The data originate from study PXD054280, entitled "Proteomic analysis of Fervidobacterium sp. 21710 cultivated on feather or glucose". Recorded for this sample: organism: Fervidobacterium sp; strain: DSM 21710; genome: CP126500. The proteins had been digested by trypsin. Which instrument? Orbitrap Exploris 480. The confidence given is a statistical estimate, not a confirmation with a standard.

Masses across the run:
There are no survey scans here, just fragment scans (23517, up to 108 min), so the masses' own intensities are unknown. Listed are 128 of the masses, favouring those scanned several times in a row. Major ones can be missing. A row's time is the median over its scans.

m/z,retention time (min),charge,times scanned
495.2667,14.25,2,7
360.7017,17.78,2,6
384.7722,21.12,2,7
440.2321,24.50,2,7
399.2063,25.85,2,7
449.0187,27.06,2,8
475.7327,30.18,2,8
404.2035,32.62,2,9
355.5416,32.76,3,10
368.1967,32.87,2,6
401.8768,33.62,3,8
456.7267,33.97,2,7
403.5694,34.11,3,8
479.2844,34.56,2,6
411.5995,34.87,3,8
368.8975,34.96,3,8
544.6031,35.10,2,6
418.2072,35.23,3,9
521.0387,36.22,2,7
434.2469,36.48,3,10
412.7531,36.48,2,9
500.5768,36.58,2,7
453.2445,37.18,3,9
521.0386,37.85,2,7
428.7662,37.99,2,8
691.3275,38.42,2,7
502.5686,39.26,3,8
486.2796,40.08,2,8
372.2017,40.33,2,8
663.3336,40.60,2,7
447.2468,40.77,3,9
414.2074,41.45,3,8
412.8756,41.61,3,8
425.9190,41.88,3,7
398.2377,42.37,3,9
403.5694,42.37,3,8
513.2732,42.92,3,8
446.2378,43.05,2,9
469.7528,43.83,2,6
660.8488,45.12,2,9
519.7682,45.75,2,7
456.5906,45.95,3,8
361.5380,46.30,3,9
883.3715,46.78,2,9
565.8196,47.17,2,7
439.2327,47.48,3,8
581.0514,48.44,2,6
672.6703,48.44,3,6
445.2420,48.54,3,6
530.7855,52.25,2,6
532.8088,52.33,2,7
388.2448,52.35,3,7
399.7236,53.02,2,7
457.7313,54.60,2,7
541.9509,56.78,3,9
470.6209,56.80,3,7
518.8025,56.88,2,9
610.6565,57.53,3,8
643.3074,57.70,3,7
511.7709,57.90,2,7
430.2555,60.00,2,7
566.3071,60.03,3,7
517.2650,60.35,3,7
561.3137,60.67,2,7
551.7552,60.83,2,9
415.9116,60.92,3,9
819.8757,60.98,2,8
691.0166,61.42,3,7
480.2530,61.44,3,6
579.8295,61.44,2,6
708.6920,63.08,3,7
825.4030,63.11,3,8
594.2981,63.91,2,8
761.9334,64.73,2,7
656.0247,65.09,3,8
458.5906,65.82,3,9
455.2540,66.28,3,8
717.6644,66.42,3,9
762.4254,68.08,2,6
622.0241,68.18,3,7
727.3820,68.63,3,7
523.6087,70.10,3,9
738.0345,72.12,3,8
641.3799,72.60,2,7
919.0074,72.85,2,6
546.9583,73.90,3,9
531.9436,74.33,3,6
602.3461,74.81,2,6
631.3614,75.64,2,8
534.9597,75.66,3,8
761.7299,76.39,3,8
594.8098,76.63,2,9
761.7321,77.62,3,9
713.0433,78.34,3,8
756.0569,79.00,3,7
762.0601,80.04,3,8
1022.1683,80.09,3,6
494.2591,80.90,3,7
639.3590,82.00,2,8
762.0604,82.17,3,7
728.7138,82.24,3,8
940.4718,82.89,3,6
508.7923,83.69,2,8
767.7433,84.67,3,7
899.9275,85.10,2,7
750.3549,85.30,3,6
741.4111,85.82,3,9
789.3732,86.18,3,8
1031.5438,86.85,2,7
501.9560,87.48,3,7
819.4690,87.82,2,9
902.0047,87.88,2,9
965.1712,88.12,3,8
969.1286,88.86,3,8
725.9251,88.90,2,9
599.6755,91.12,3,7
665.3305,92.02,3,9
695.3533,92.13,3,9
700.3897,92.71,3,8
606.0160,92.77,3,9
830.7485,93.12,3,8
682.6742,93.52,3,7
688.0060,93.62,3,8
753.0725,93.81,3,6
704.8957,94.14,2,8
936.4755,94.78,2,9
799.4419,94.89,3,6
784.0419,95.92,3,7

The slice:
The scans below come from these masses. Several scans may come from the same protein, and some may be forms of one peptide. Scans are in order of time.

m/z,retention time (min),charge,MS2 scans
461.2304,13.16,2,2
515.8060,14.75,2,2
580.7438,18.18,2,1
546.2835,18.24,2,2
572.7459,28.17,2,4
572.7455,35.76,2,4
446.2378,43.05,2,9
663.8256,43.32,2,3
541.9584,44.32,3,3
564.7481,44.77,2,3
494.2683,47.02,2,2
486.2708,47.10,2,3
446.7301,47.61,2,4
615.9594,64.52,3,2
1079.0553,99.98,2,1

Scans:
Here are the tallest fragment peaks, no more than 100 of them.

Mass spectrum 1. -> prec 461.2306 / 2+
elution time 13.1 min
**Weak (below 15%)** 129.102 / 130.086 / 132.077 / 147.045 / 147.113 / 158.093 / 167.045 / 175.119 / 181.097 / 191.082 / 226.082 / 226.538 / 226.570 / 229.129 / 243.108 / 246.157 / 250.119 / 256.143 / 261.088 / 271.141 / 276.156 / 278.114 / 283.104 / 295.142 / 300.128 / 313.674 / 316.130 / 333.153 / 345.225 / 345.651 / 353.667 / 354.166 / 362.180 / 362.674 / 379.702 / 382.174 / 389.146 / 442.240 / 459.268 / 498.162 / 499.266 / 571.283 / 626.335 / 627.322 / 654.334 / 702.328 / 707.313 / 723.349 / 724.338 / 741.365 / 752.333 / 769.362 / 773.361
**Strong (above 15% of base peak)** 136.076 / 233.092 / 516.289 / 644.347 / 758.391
Peptide call: YNQGNVAR
Estimated probability: 0.99
Identified fragments: 175.119 (y1), 246.157 (y2), 345.225 (y3), 459.268 (y4), 516.289 (y5), 644.347 (y6), 758.391 (y7), 379.702 (y7++), 278.114 (b2), 158.093 (y1-NH3), 229.129 (y2-NH3), 442.240 (y4-NH3), 499.266 (y5-NH3), 627.322 (y6-NH3), 741.365 (y7-NH3), 261.088 (b2-NH3), 389.146 (b3-NH3), 250.119 (a2), 243.108 (internal NQ), 271.141 (internal GNV), 300.128 (internal NQG), 136.076 (imm Y)

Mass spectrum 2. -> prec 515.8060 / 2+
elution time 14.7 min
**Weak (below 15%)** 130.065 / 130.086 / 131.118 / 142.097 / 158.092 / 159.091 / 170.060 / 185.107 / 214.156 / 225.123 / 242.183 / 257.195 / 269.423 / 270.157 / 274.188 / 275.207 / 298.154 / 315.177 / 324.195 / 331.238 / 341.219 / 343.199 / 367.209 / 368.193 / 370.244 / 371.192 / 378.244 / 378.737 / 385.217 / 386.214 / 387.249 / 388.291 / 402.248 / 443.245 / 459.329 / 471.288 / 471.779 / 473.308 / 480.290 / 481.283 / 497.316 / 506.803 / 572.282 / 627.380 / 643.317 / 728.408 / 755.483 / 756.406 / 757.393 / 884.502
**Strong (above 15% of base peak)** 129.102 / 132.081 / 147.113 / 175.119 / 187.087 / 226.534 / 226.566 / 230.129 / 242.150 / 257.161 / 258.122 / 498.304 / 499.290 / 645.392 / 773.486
Peptide call: AWKGEALKK
Estimated probability: 0.99
Identified fragments: 147.113 (y1), 275.207 (y2), 388.291 (y3), 459.329 (y4), 645.392 (y6), 773.486 (y7), 387.249 (y7++), 480.290 (y8++), 258.122 (b2), 386.214 (b3), 443.245 (b4), 572.282 (b5), 643.317 (b6), 756.406 (b7), 884.502 (b8), 129.102 (y1-H2O), 130.086 (y1-NH3), 257.195 (y2-H2O), 627.380 (y6-H2O), 755.483 (y7-H2O), 378.244 (y7-H2O++), 378.737 (y7-NH3++), 471.288 (y8-H2O++), 471.779 (y8-NH3++), 230.129 (a2), 728.408 (a7), 506.803 (precursor-H2O++), 371.192 (internal GEAL), 159.091 (imm W)

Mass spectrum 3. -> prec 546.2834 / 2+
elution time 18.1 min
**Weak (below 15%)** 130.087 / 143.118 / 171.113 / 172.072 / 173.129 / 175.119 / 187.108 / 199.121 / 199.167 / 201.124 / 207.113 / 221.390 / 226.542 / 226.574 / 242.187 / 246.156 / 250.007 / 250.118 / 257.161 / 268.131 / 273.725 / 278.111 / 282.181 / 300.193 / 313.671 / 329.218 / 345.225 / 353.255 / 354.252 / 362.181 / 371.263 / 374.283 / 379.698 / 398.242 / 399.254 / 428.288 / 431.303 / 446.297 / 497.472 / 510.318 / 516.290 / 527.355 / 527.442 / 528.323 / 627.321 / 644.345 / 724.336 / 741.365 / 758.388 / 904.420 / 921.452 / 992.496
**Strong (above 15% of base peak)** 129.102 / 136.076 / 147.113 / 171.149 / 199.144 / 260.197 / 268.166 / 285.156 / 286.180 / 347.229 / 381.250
Against scan 1, this peptide measures about 170.11 Da heavier. Recurring here: scan 1's y1, y2, y3, y5, y6, y7 and y7++.
Peptide call: VAYNQGNVAR
Estimated probability: 0.90
Identified fragments: 175.119 (y1), 246.156 (y2), 345.225 (y3), 516.290 (y5), 644.345 (y6), 758.388 (y7), 379.698 (y7++), 921.452 (y8), 992.496 (y9), 171.113 (b2), 627.321 (y6-NH3), 741.365 (y7-NH3), 904.420 (y8-NH3), 143.118 (a2), 136.076 (imm Y)

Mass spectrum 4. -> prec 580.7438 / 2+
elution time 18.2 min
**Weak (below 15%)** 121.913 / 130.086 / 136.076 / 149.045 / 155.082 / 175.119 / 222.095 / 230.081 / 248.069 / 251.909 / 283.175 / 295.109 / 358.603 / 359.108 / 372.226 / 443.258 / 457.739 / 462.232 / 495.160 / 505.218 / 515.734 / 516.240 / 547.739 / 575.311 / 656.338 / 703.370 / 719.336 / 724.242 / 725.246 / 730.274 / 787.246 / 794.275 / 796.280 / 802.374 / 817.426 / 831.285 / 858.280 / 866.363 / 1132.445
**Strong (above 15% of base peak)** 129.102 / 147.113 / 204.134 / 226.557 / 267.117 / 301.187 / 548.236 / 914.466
Peptide call: MYM(+15.99)EM(+15.99)AAPGK
Estimated probability: 0.99
Identified fragments: 147.113 (y1), 204.134 (y2), 301.187 (y3), 372.226 (y4), 443.258 (y5), 719.336 (y7), 866.363 (y8), 295.109 (b2), 129.102 (y1-H2O), 130.086 (y1-NH3), 283.175 (y3-H2O), 802.374 (y8-CH4SO), 267.117 (a2), 495.160 (internal M(+15.99)EM(+15.99)A), 136.076 (imm Y)

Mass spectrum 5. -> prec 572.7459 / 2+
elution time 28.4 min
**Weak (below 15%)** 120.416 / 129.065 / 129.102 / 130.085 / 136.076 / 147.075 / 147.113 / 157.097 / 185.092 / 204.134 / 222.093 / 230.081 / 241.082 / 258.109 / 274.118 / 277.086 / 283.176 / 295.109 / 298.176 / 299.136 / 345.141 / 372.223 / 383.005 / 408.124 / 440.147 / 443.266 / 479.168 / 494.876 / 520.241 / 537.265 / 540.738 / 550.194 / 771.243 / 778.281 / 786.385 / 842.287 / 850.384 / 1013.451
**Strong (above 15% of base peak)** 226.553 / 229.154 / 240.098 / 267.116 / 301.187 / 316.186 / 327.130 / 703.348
Against scan 4, the neutral mass is about 16.00 Da lighter. Shared peaks include that scan's b2, y1, y2, y3, y4 and y5. Moved by the same mass: that scan's y7 to 703.348, y8 to 850.384.
Peptide call: MYM(+15.99)EMAAPGK
Estimated probability: 0.98
Identified fragments: 147.113 (y1), 204.134 (y2), 301.187 (y3), 372.223 (y4), 443.266 (y5), 703.348 (y7), 850.384 (y8), 1013.451 (y9), 295.109 (b2), 129.102 (y1-H2O), 130.085 (y1-NH3), 283.176 (y3-H2O), 786.385 (y8-CH4SO), 267.116 (a2), 408.124 (internal M(+15.99)EM), 440.147 (internal YM(+15.99)E), 136.076 (imm Y)

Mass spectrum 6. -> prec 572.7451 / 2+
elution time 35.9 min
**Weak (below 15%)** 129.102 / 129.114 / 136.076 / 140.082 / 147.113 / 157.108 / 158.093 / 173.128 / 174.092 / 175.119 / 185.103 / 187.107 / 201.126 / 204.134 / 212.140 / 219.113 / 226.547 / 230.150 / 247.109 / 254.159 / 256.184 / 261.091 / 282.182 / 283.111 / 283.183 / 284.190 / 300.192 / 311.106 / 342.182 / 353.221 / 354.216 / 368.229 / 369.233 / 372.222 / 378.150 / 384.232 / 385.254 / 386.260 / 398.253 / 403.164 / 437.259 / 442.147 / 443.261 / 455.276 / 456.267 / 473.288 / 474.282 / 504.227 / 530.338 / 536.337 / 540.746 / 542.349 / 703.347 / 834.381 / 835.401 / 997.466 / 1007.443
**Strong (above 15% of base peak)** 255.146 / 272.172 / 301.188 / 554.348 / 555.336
Same precursor as scan 5, but 7 min later. A modification may sit on another residue here, which would move the fragments between the two sites. Shared peaks include scan 5's y1, y2, y3, y4, y5 and y7.
Peptide call: M(+15.99)YMEMAAPGK
Estimated probability: 0.99
Identified fragments: 147.113 (y1), 204.134 (y2), 301.188 (y3), 372.222 (y4), 443.261 (y5), 703.347 (y7), 834.381 (y8), 311.106 (b2), 442.147 (b3), 129.102 (y1-H2O), 187.107 (y2-NH3), 354.216 (y4-H2O), 247.109 (b2-CH4SO), 378.150 (b3-CH4SO), 283.111 (a2), 540.746 (precursor-CH4SO++), 136.076 (imm Y)

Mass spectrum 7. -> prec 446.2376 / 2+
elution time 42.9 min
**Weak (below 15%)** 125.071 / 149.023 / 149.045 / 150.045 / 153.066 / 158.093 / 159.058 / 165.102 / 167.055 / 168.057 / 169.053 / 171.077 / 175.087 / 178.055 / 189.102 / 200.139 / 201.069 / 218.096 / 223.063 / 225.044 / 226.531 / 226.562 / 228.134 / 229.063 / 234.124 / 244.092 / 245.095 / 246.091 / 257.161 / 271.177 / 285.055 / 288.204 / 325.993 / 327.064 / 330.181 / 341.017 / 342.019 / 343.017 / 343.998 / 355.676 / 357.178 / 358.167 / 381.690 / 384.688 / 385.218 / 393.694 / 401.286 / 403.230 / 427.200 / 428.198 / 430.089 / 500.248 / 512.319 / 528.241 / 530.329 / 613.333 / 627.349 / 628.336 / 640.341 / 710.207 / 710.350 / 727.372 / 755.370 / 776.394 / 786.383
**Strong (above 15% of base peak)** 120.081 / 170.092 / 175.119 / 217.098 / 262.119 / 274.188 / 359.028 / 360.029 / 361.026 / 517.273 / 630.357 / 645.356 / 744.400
Peptide call: FNLNEVR
Estimated probability: 0.99
Identified fragments: 175.119 (y1), 274.188 (y2), 403.230 (y3), 517.273 (y4), 630.357 (y5), 744.400 (y6), 262.119 (b2), 158.093 (y1-NH3), 257.161 (y2-NH3), 385.218 (y3-H2O), 500.248 (y4-NH3), 613.333 (y5-NH3), 727.372 (y6-NH3), 245.095 (b2-NH3), 234.124 (a2), 200.139 (internal NL-CO), 228.134 (internal NL), 244.092 (internal NE), 357.178 (internal LNE), 120.081 (imm F)
Looks chimeric with: NMDEILR [z=2] - 246.091 (b2), 288.204 (y2), 401.286 (y3), 530.329 (y4), 645.356 (y5), 776.394 (y6)

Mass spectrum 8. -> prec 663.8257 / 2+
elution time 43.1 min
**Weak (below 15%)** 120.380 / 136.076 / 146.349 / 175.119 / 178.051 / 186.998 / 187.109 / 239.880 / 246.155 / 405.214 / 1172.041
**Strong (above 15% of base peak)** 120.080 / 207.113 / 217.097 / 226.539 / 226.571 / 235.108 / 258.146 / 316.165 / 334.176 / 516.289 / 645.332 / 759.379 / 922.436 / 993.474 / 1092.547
Relative to scan 3, this peptide measures about 235.08 Da heavier. Shared peaks include that scan's y1, y2 and y5. Moved by the same mass: that scan's y7 to 993.474 (y9 here).
Peptide call: FSVAYNQ(+0.98)GNVAR
Estimated probability: 0.98
Identified fragments: 175.119 (y1), 246.155 (y2), 516.289 (y5), 645.332 (y6), 759.379 (y7), 922.436 (y8), 993.474 (y9), 1092.547 (y10), 235.108 (b2), 334.176 (b3), 405.214 (b4), 217.097 (b2-H2O), 316.165 (b3-H2O), 207.113 (a2), 187.109 (internal SV), 258.146 (internal SVA), 120.080 (imm F), 136.076 (imm Y)

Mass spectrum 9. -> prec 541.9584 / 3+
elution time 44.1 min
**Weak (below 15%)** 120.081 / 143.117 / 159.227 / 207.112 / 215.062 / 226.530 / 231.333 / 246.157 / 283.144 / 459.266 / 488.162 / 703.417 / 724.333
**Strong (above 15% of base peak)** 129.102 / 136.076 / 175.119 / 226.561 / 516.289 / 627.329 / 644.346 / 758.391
Against scan 3, the neutral mass is about 532.30 Da heavier. The peaks in common include scan 3's y1, y2, y5, y6 and y7. Shifted by that mass: scan 3's b2 to 703.417 (b7 here).
Peptide call: GIKFSVAYNQGNVAR
Estimated probability: 0.99
Identified fragments: 175.119 (y1), 246.157 (y2), 459.266 (y4), 516.289 (y5), 644.346 (y6), 758.391 (y7), 703.417 (b7), 627.329 (y6-NH3), 143.117 (a2), 120.081 (imm F), 136.076 (imm Y)

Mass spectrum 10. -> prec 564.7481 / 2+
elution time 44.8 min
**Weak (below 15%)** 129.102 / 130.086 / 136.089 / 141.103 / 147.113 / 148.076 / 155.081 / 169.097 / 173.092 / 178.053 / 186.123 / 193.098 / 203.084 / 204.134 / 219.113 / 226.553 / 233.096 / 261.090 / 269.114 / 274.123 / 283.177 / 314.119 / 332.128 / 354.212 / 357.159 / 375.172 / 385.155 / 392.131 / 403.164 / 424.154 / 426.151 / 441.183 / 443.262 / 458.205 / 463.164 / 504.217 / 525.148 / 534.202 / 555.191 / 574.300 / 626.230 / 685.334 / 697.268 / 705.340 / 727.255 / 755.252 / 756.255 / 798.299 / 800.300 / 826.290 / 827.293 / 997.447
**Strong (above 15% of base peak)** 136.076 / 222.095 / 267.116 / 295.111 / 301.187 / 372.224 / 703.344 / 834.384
Against scan 6, this peptide measures about 15.99 Da lighter. The peaks in common include that scan's y1, y2, y3, y4, y5, y7 and y8. Shifted by that mass: that scan's b2 to 295.111, b3 to 426.151.
Peptide call: MYMEMAAPGK
Estimated probability: 0.99
Identified fragments: 147.113 (y1), 204.134 (y2), 301.187 (y3), 372.224 (y4), 443.262 (y5), 574.300 (y6), 703.344 (y7), 834.384 (y8), 997.447 (y9), 295.111 (b2), 426.151 (b3), 555.191 (b4), 129.102 (y1-H2O), 130.086 (y1-NH3), 186.123 (y2-H2O), 283.177 (y3-H2O), 354.212 (y4-H2O), 685.334 (y7-H2O), 267.116 (a2), 141.103 (internal AP-CO), 155.081 (internal PG), 169.097 (internal AP), 203.084 (internal MA), 233.096 (internal ME-CO), 261.090 (internal ME), 274.123 (internal MAA), 314.119 (internal EMA-H2O), 332.128 (internal EMA), 392.131 (internal MEM), 403.164 (internal EMAA), 424.154 (internal YME), 136.076 (imm Y)

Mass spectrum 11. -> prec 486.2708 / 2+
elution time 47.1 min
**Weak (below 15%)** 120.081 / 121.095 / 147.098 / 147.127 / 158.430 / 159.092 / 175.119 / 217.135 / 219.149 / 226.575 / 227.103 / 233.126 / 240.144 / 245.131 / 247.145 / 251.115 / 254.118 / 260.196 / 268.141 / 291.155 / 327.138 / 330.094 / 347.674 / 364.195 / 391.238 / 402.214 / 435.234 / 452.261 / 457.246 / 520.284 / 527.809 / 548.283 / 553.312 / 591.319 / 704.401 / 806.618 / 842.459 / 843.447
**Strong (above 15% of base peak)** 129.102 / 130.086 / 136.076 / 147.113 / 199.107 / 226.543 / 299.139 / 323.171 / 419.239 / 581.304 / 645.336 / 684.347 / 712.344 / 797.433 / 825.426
Peptide call: (-17.03)-QRIAEMIK
Estimated probability: 0.99
Identified fragments: 147.113 (y1), 260.196 (y2), 391.238 (y3), 520.284 (y4), 591.319 (y5), 704.401 (y6), 268.141 (b2), 452.261 (b4), 581.304 (b5), 291.155 (b5++), 712.344 (b6), 825.426 (b7), 129.102 (y1-H2O), 130.086 (y1-NH3), 251.115 (b2-NH3), 364.195 (b3-NH3), 435.234 (b4-NH3), 347.674 (b6-H2O++), 240.144 (a2), 553.312 (a5), 684.347 (a6), 797.433 (a7), 217.135 (internal MI-CO), 245.131 (internal MI)

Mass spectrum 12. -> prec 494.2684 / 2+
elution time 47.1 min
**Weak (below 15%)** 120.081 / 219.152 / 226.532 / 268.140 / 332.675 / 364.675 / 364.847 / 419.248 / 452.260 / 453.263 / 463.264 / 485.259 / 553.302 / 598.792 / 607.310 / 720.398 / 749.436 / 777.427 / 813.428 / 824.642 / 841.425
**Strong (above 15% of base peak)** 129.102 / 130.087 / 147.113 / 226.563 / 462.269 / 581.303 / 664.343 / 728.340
Compared with scan 11, this peptide measures about 16.00 Da heavier. Shared peaks include scan 11's b2, b4, b5 and y1. Shifted by that mass: scan 11's b6 to 728.340, b7 to 841.425, y5 to 607.310, y6 to 720.398.
Peptide call: (-17.03)-QRIAEM(+15.99)IK
Estimated probability: 0.99
Identified fragments: 147.113 (y1), 607.310 (y5), 720.398 (y6), 268.140 (b2), 452.260 (b4), 581.303 (b5), 728.340 (b6), 364.675 (b6++), 841.425 (b7), 129.102 (y1-H2O), 130.087 (y1-NH3), 664.343 (b6-CH4SO), 777.427 (b7-CH4SO), 813.428 (a7), 462.269 (precursor-CH4SO++), 485.259 (precursor-H2O++)

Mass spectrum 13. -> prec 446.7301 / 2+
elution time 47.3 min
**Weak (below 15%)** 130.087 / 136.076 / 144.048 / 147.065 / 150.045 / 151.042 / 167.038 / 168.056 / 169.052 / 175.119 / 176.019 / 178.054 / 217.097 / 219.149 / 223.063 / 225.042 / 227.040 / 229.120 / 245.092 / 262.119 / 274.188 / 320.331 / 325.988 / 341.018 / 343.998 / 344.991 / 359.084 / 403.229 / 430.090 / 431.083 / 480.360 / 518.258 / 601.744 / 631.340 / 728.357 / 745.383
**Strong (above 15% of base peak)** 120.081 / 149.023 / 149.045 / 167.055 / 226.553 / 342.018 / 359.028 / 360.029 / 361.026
Relative to scan 7, the neutral mass is about 0.99 Da heavier. Recurring here: scan 7's b2, y1, y2 and y3. Shifted by that mass: that scan's y4 to 518.258, y5 to 631.340, y6 to 745.383.
Peptide call: FNLN(+0.98)EVR
Estimated probability: 0.99
Identified fragments: 175.119 (y1), 274.188 (y2), 403.229 (y3), 518.258 (y4), 631.340 (y5), 745.383 (y6), 262.119 (b2), 728.357 (y6-NH3), 245.092 (b2-NH3), 120.081 (imm F)

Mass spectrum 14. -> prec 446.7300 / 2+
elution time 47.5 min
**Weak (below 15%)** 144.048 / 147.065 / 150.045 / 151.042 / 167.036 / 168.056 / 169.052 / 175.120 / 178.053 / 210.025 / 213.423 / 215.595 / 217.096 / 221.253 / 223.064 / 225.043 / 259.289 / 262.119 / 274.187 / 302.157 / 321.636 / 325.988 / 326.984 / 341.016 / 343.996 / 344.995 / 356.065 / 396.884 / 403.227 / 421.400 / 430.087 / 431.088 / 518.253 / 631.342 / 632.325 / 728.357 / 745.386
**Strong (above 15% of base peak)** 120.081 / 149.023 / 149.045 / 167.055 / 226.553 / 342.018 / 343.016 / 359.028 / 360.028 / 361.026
The same precursor as scan 13 and at about the same time. Recurring here: scan 13's b2, y1, y2, y3, y4, y5 and y6.
Peptide call: FNLN(+0.98)EVR
Estimated probability: 0.95
Identified fragments: 175.120 (y1), 274.187 (y2), 403.227 (y3), 518.253 (y4), 631.342 (y5), 745.386 (y6), 262.119 (b2), 728.357 (y6-NH3), 120.081 (imm F)

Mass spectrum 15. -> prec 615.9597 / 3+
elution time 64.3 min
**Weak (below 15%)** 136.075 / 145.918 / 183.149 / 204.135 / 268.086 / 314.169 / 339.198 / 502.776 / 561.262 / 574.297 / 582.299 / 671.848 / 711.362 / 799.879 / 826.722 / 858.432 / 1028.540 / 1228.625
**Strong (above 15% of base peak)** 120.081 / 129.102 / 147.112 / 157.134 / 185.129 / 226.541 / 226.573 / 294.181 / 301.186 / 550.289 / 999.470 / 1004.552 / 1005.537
Peptide call: IAEMIKM(+15.99)YM(+15.99)EMAAPGK
Estimated probability: 0.35
Other contenders: IAEM(+15.99)IKMYM(+15.99)EMAAPGK (0.20); IAEM(+15.99)IKM(+15.99)YMEMAAPGK (0.15); IAEMIKMYM(+15.99)EM(+15.99)AAPGK (0.10); something unlisted (0.20)
Localization is not certain.
Identified fragments for the first candidate: 147.112 (y1), 204.135 (y2), 301.186 (y3), 574.297 (y6), 185.129 (b2), 314.169 (b3), 129.102 (y1-H2O), 157.134 (a2), 136.075 (imm Y)

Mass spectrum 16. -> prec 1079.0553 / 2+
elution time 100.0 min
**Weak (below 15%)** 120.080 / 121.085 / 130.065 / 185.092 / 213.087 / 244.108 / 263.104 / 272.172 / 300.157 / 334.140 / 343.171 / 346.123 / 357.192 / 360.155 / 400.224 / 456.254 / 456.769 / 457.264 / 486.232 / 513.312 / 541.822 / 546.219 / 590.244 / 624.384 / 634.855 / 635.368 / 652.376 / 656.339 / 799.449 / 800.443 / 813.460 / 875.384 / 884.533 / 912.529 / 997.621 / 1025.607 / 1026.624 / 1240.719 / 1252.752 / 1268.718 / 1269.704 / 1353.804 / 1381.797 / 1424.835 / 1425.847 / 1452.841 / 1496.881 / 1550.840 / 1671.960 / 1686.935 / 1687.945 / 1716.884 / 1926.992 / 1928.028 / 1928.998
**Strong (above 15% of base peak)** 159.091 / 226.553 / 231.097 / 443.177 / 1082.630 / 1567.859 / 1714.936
Peptide call: RGELPVFILGWLADFPDPD
Estimated probability: 0.99
Identified fragments: 231.097 (y2), 346.123 (y3), 443.177 (y4), 590.244 (y5), 343.171 (b3), 456.254 (b4), 652.376 (b6), 799.449 (b7), 912.529 (b8), 1025.607 (b9), 513.312 (b9++), 1082.630 (b10), 541.822 (b10++), 1268.718 (b11), 634.855 (b11++), 1381.797 (b12), 1452.841 (b13), 1567.859 (b14), 1714.936 (b15), 1926.992 (b17), 213.087 (y2-H2O), 1550.840 (b14-NH3), 624.384 (a6), 884.533 (a8), 997.621 (a9), 1240.719 (a11), 1353.804 (a12), 1424.835 (a13), 1686.935 (a15), 244.108 (internal GW), 263.104 (internal DF), 300.157 (internal GEL), 334.140 (internal ADF), 357.192 (internal LGW), 360.155 (internal DFP), 486.232 (internal WLAD), 120.080 (imm F), 159.091 (imm W), 121.085 (imm F 13C), 1425.847 (a13 13C), 1687.945 (a15 13C)

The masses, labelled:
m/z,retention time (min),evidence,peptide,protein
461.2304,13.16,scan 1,YNQGNVAR,Peptide ABC transporter substrate-binding protein (A0A172T294)
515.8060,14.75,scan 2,AWKGEALKK,Peptide ABC transporter substrate-binding protein (A0A172T294)
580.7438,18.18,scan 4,MYM(+15.99)EM(+15.99)AAPGK,Peptide ABC transporter substrate-binding protein (A0A172T294)
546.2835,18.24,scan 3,VAYNQGNVAR,Peptide ABC transporter substrate-binding protein (A0A172T294)
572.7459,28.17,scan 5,MYM(+15.99)EMAAPGK,Peptide ABC transporter substrate-binding protein (A0A172T294)
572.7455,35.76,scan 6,M(+15.99)YMEMAAPGK,Peptide ABC transporter substrate-binding protein (A0A172T294)
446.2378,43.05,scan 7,FNLNEVR,Peptide ABC transporter substrate-binding protein (A0A172T294)
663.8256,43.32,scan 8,FSVAYNQ(+0.98)GNVAR,Peptide ABC transporter substrate-binding protein (A0A172T294)
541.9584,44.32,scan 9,GIKFSVAYNQGNVAR,Peptide ABC transporter substrate-binding protein (A0A172T294)
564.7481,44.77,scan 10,MYMEMAAPGK,Peptide ABC transporter substrate-binding protein (A0A172T294)
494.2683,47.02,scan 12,(-17.03)-QRIAEM(+15.99)IK,Peptide ABC transporter substrate-binding protein (A0A172T294)
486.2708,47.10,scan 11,(-17.03)-QRIAEMIK,Peptide ABC transporter substrate-binding protein (A0A172T294)
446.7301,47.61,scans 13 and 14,FNLN(+0.98)EVR,Peptide ABC transporter substrate-binding protein (A0A172T294)
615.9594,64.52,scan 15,IAEMIKM(+15.99)YM(+15.99)EMAAPGK (only a guess),"Peptide ABC transporter substrate-binding protein (A0A172T294), if the peptide is right"
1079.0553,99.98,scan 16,RGELPVFILGWLADFPDPD,Peptide ABC transporter substrate-binding protein (A0A172T294)

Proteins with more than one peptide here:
- Scans 1, 2, 3, 4, 5, 6, 7, 8, 9, 10, 11, 12, 13, 14 and 16: 9 peptides of Peptide ABC transporter substrate-binding protein (JM64_03080, A0A172T294, Fervidobacterium pennivorans). These scans cover residues 418-424, 430-471 and 490-508 of its 615 residues. Scan 15 may belong here too.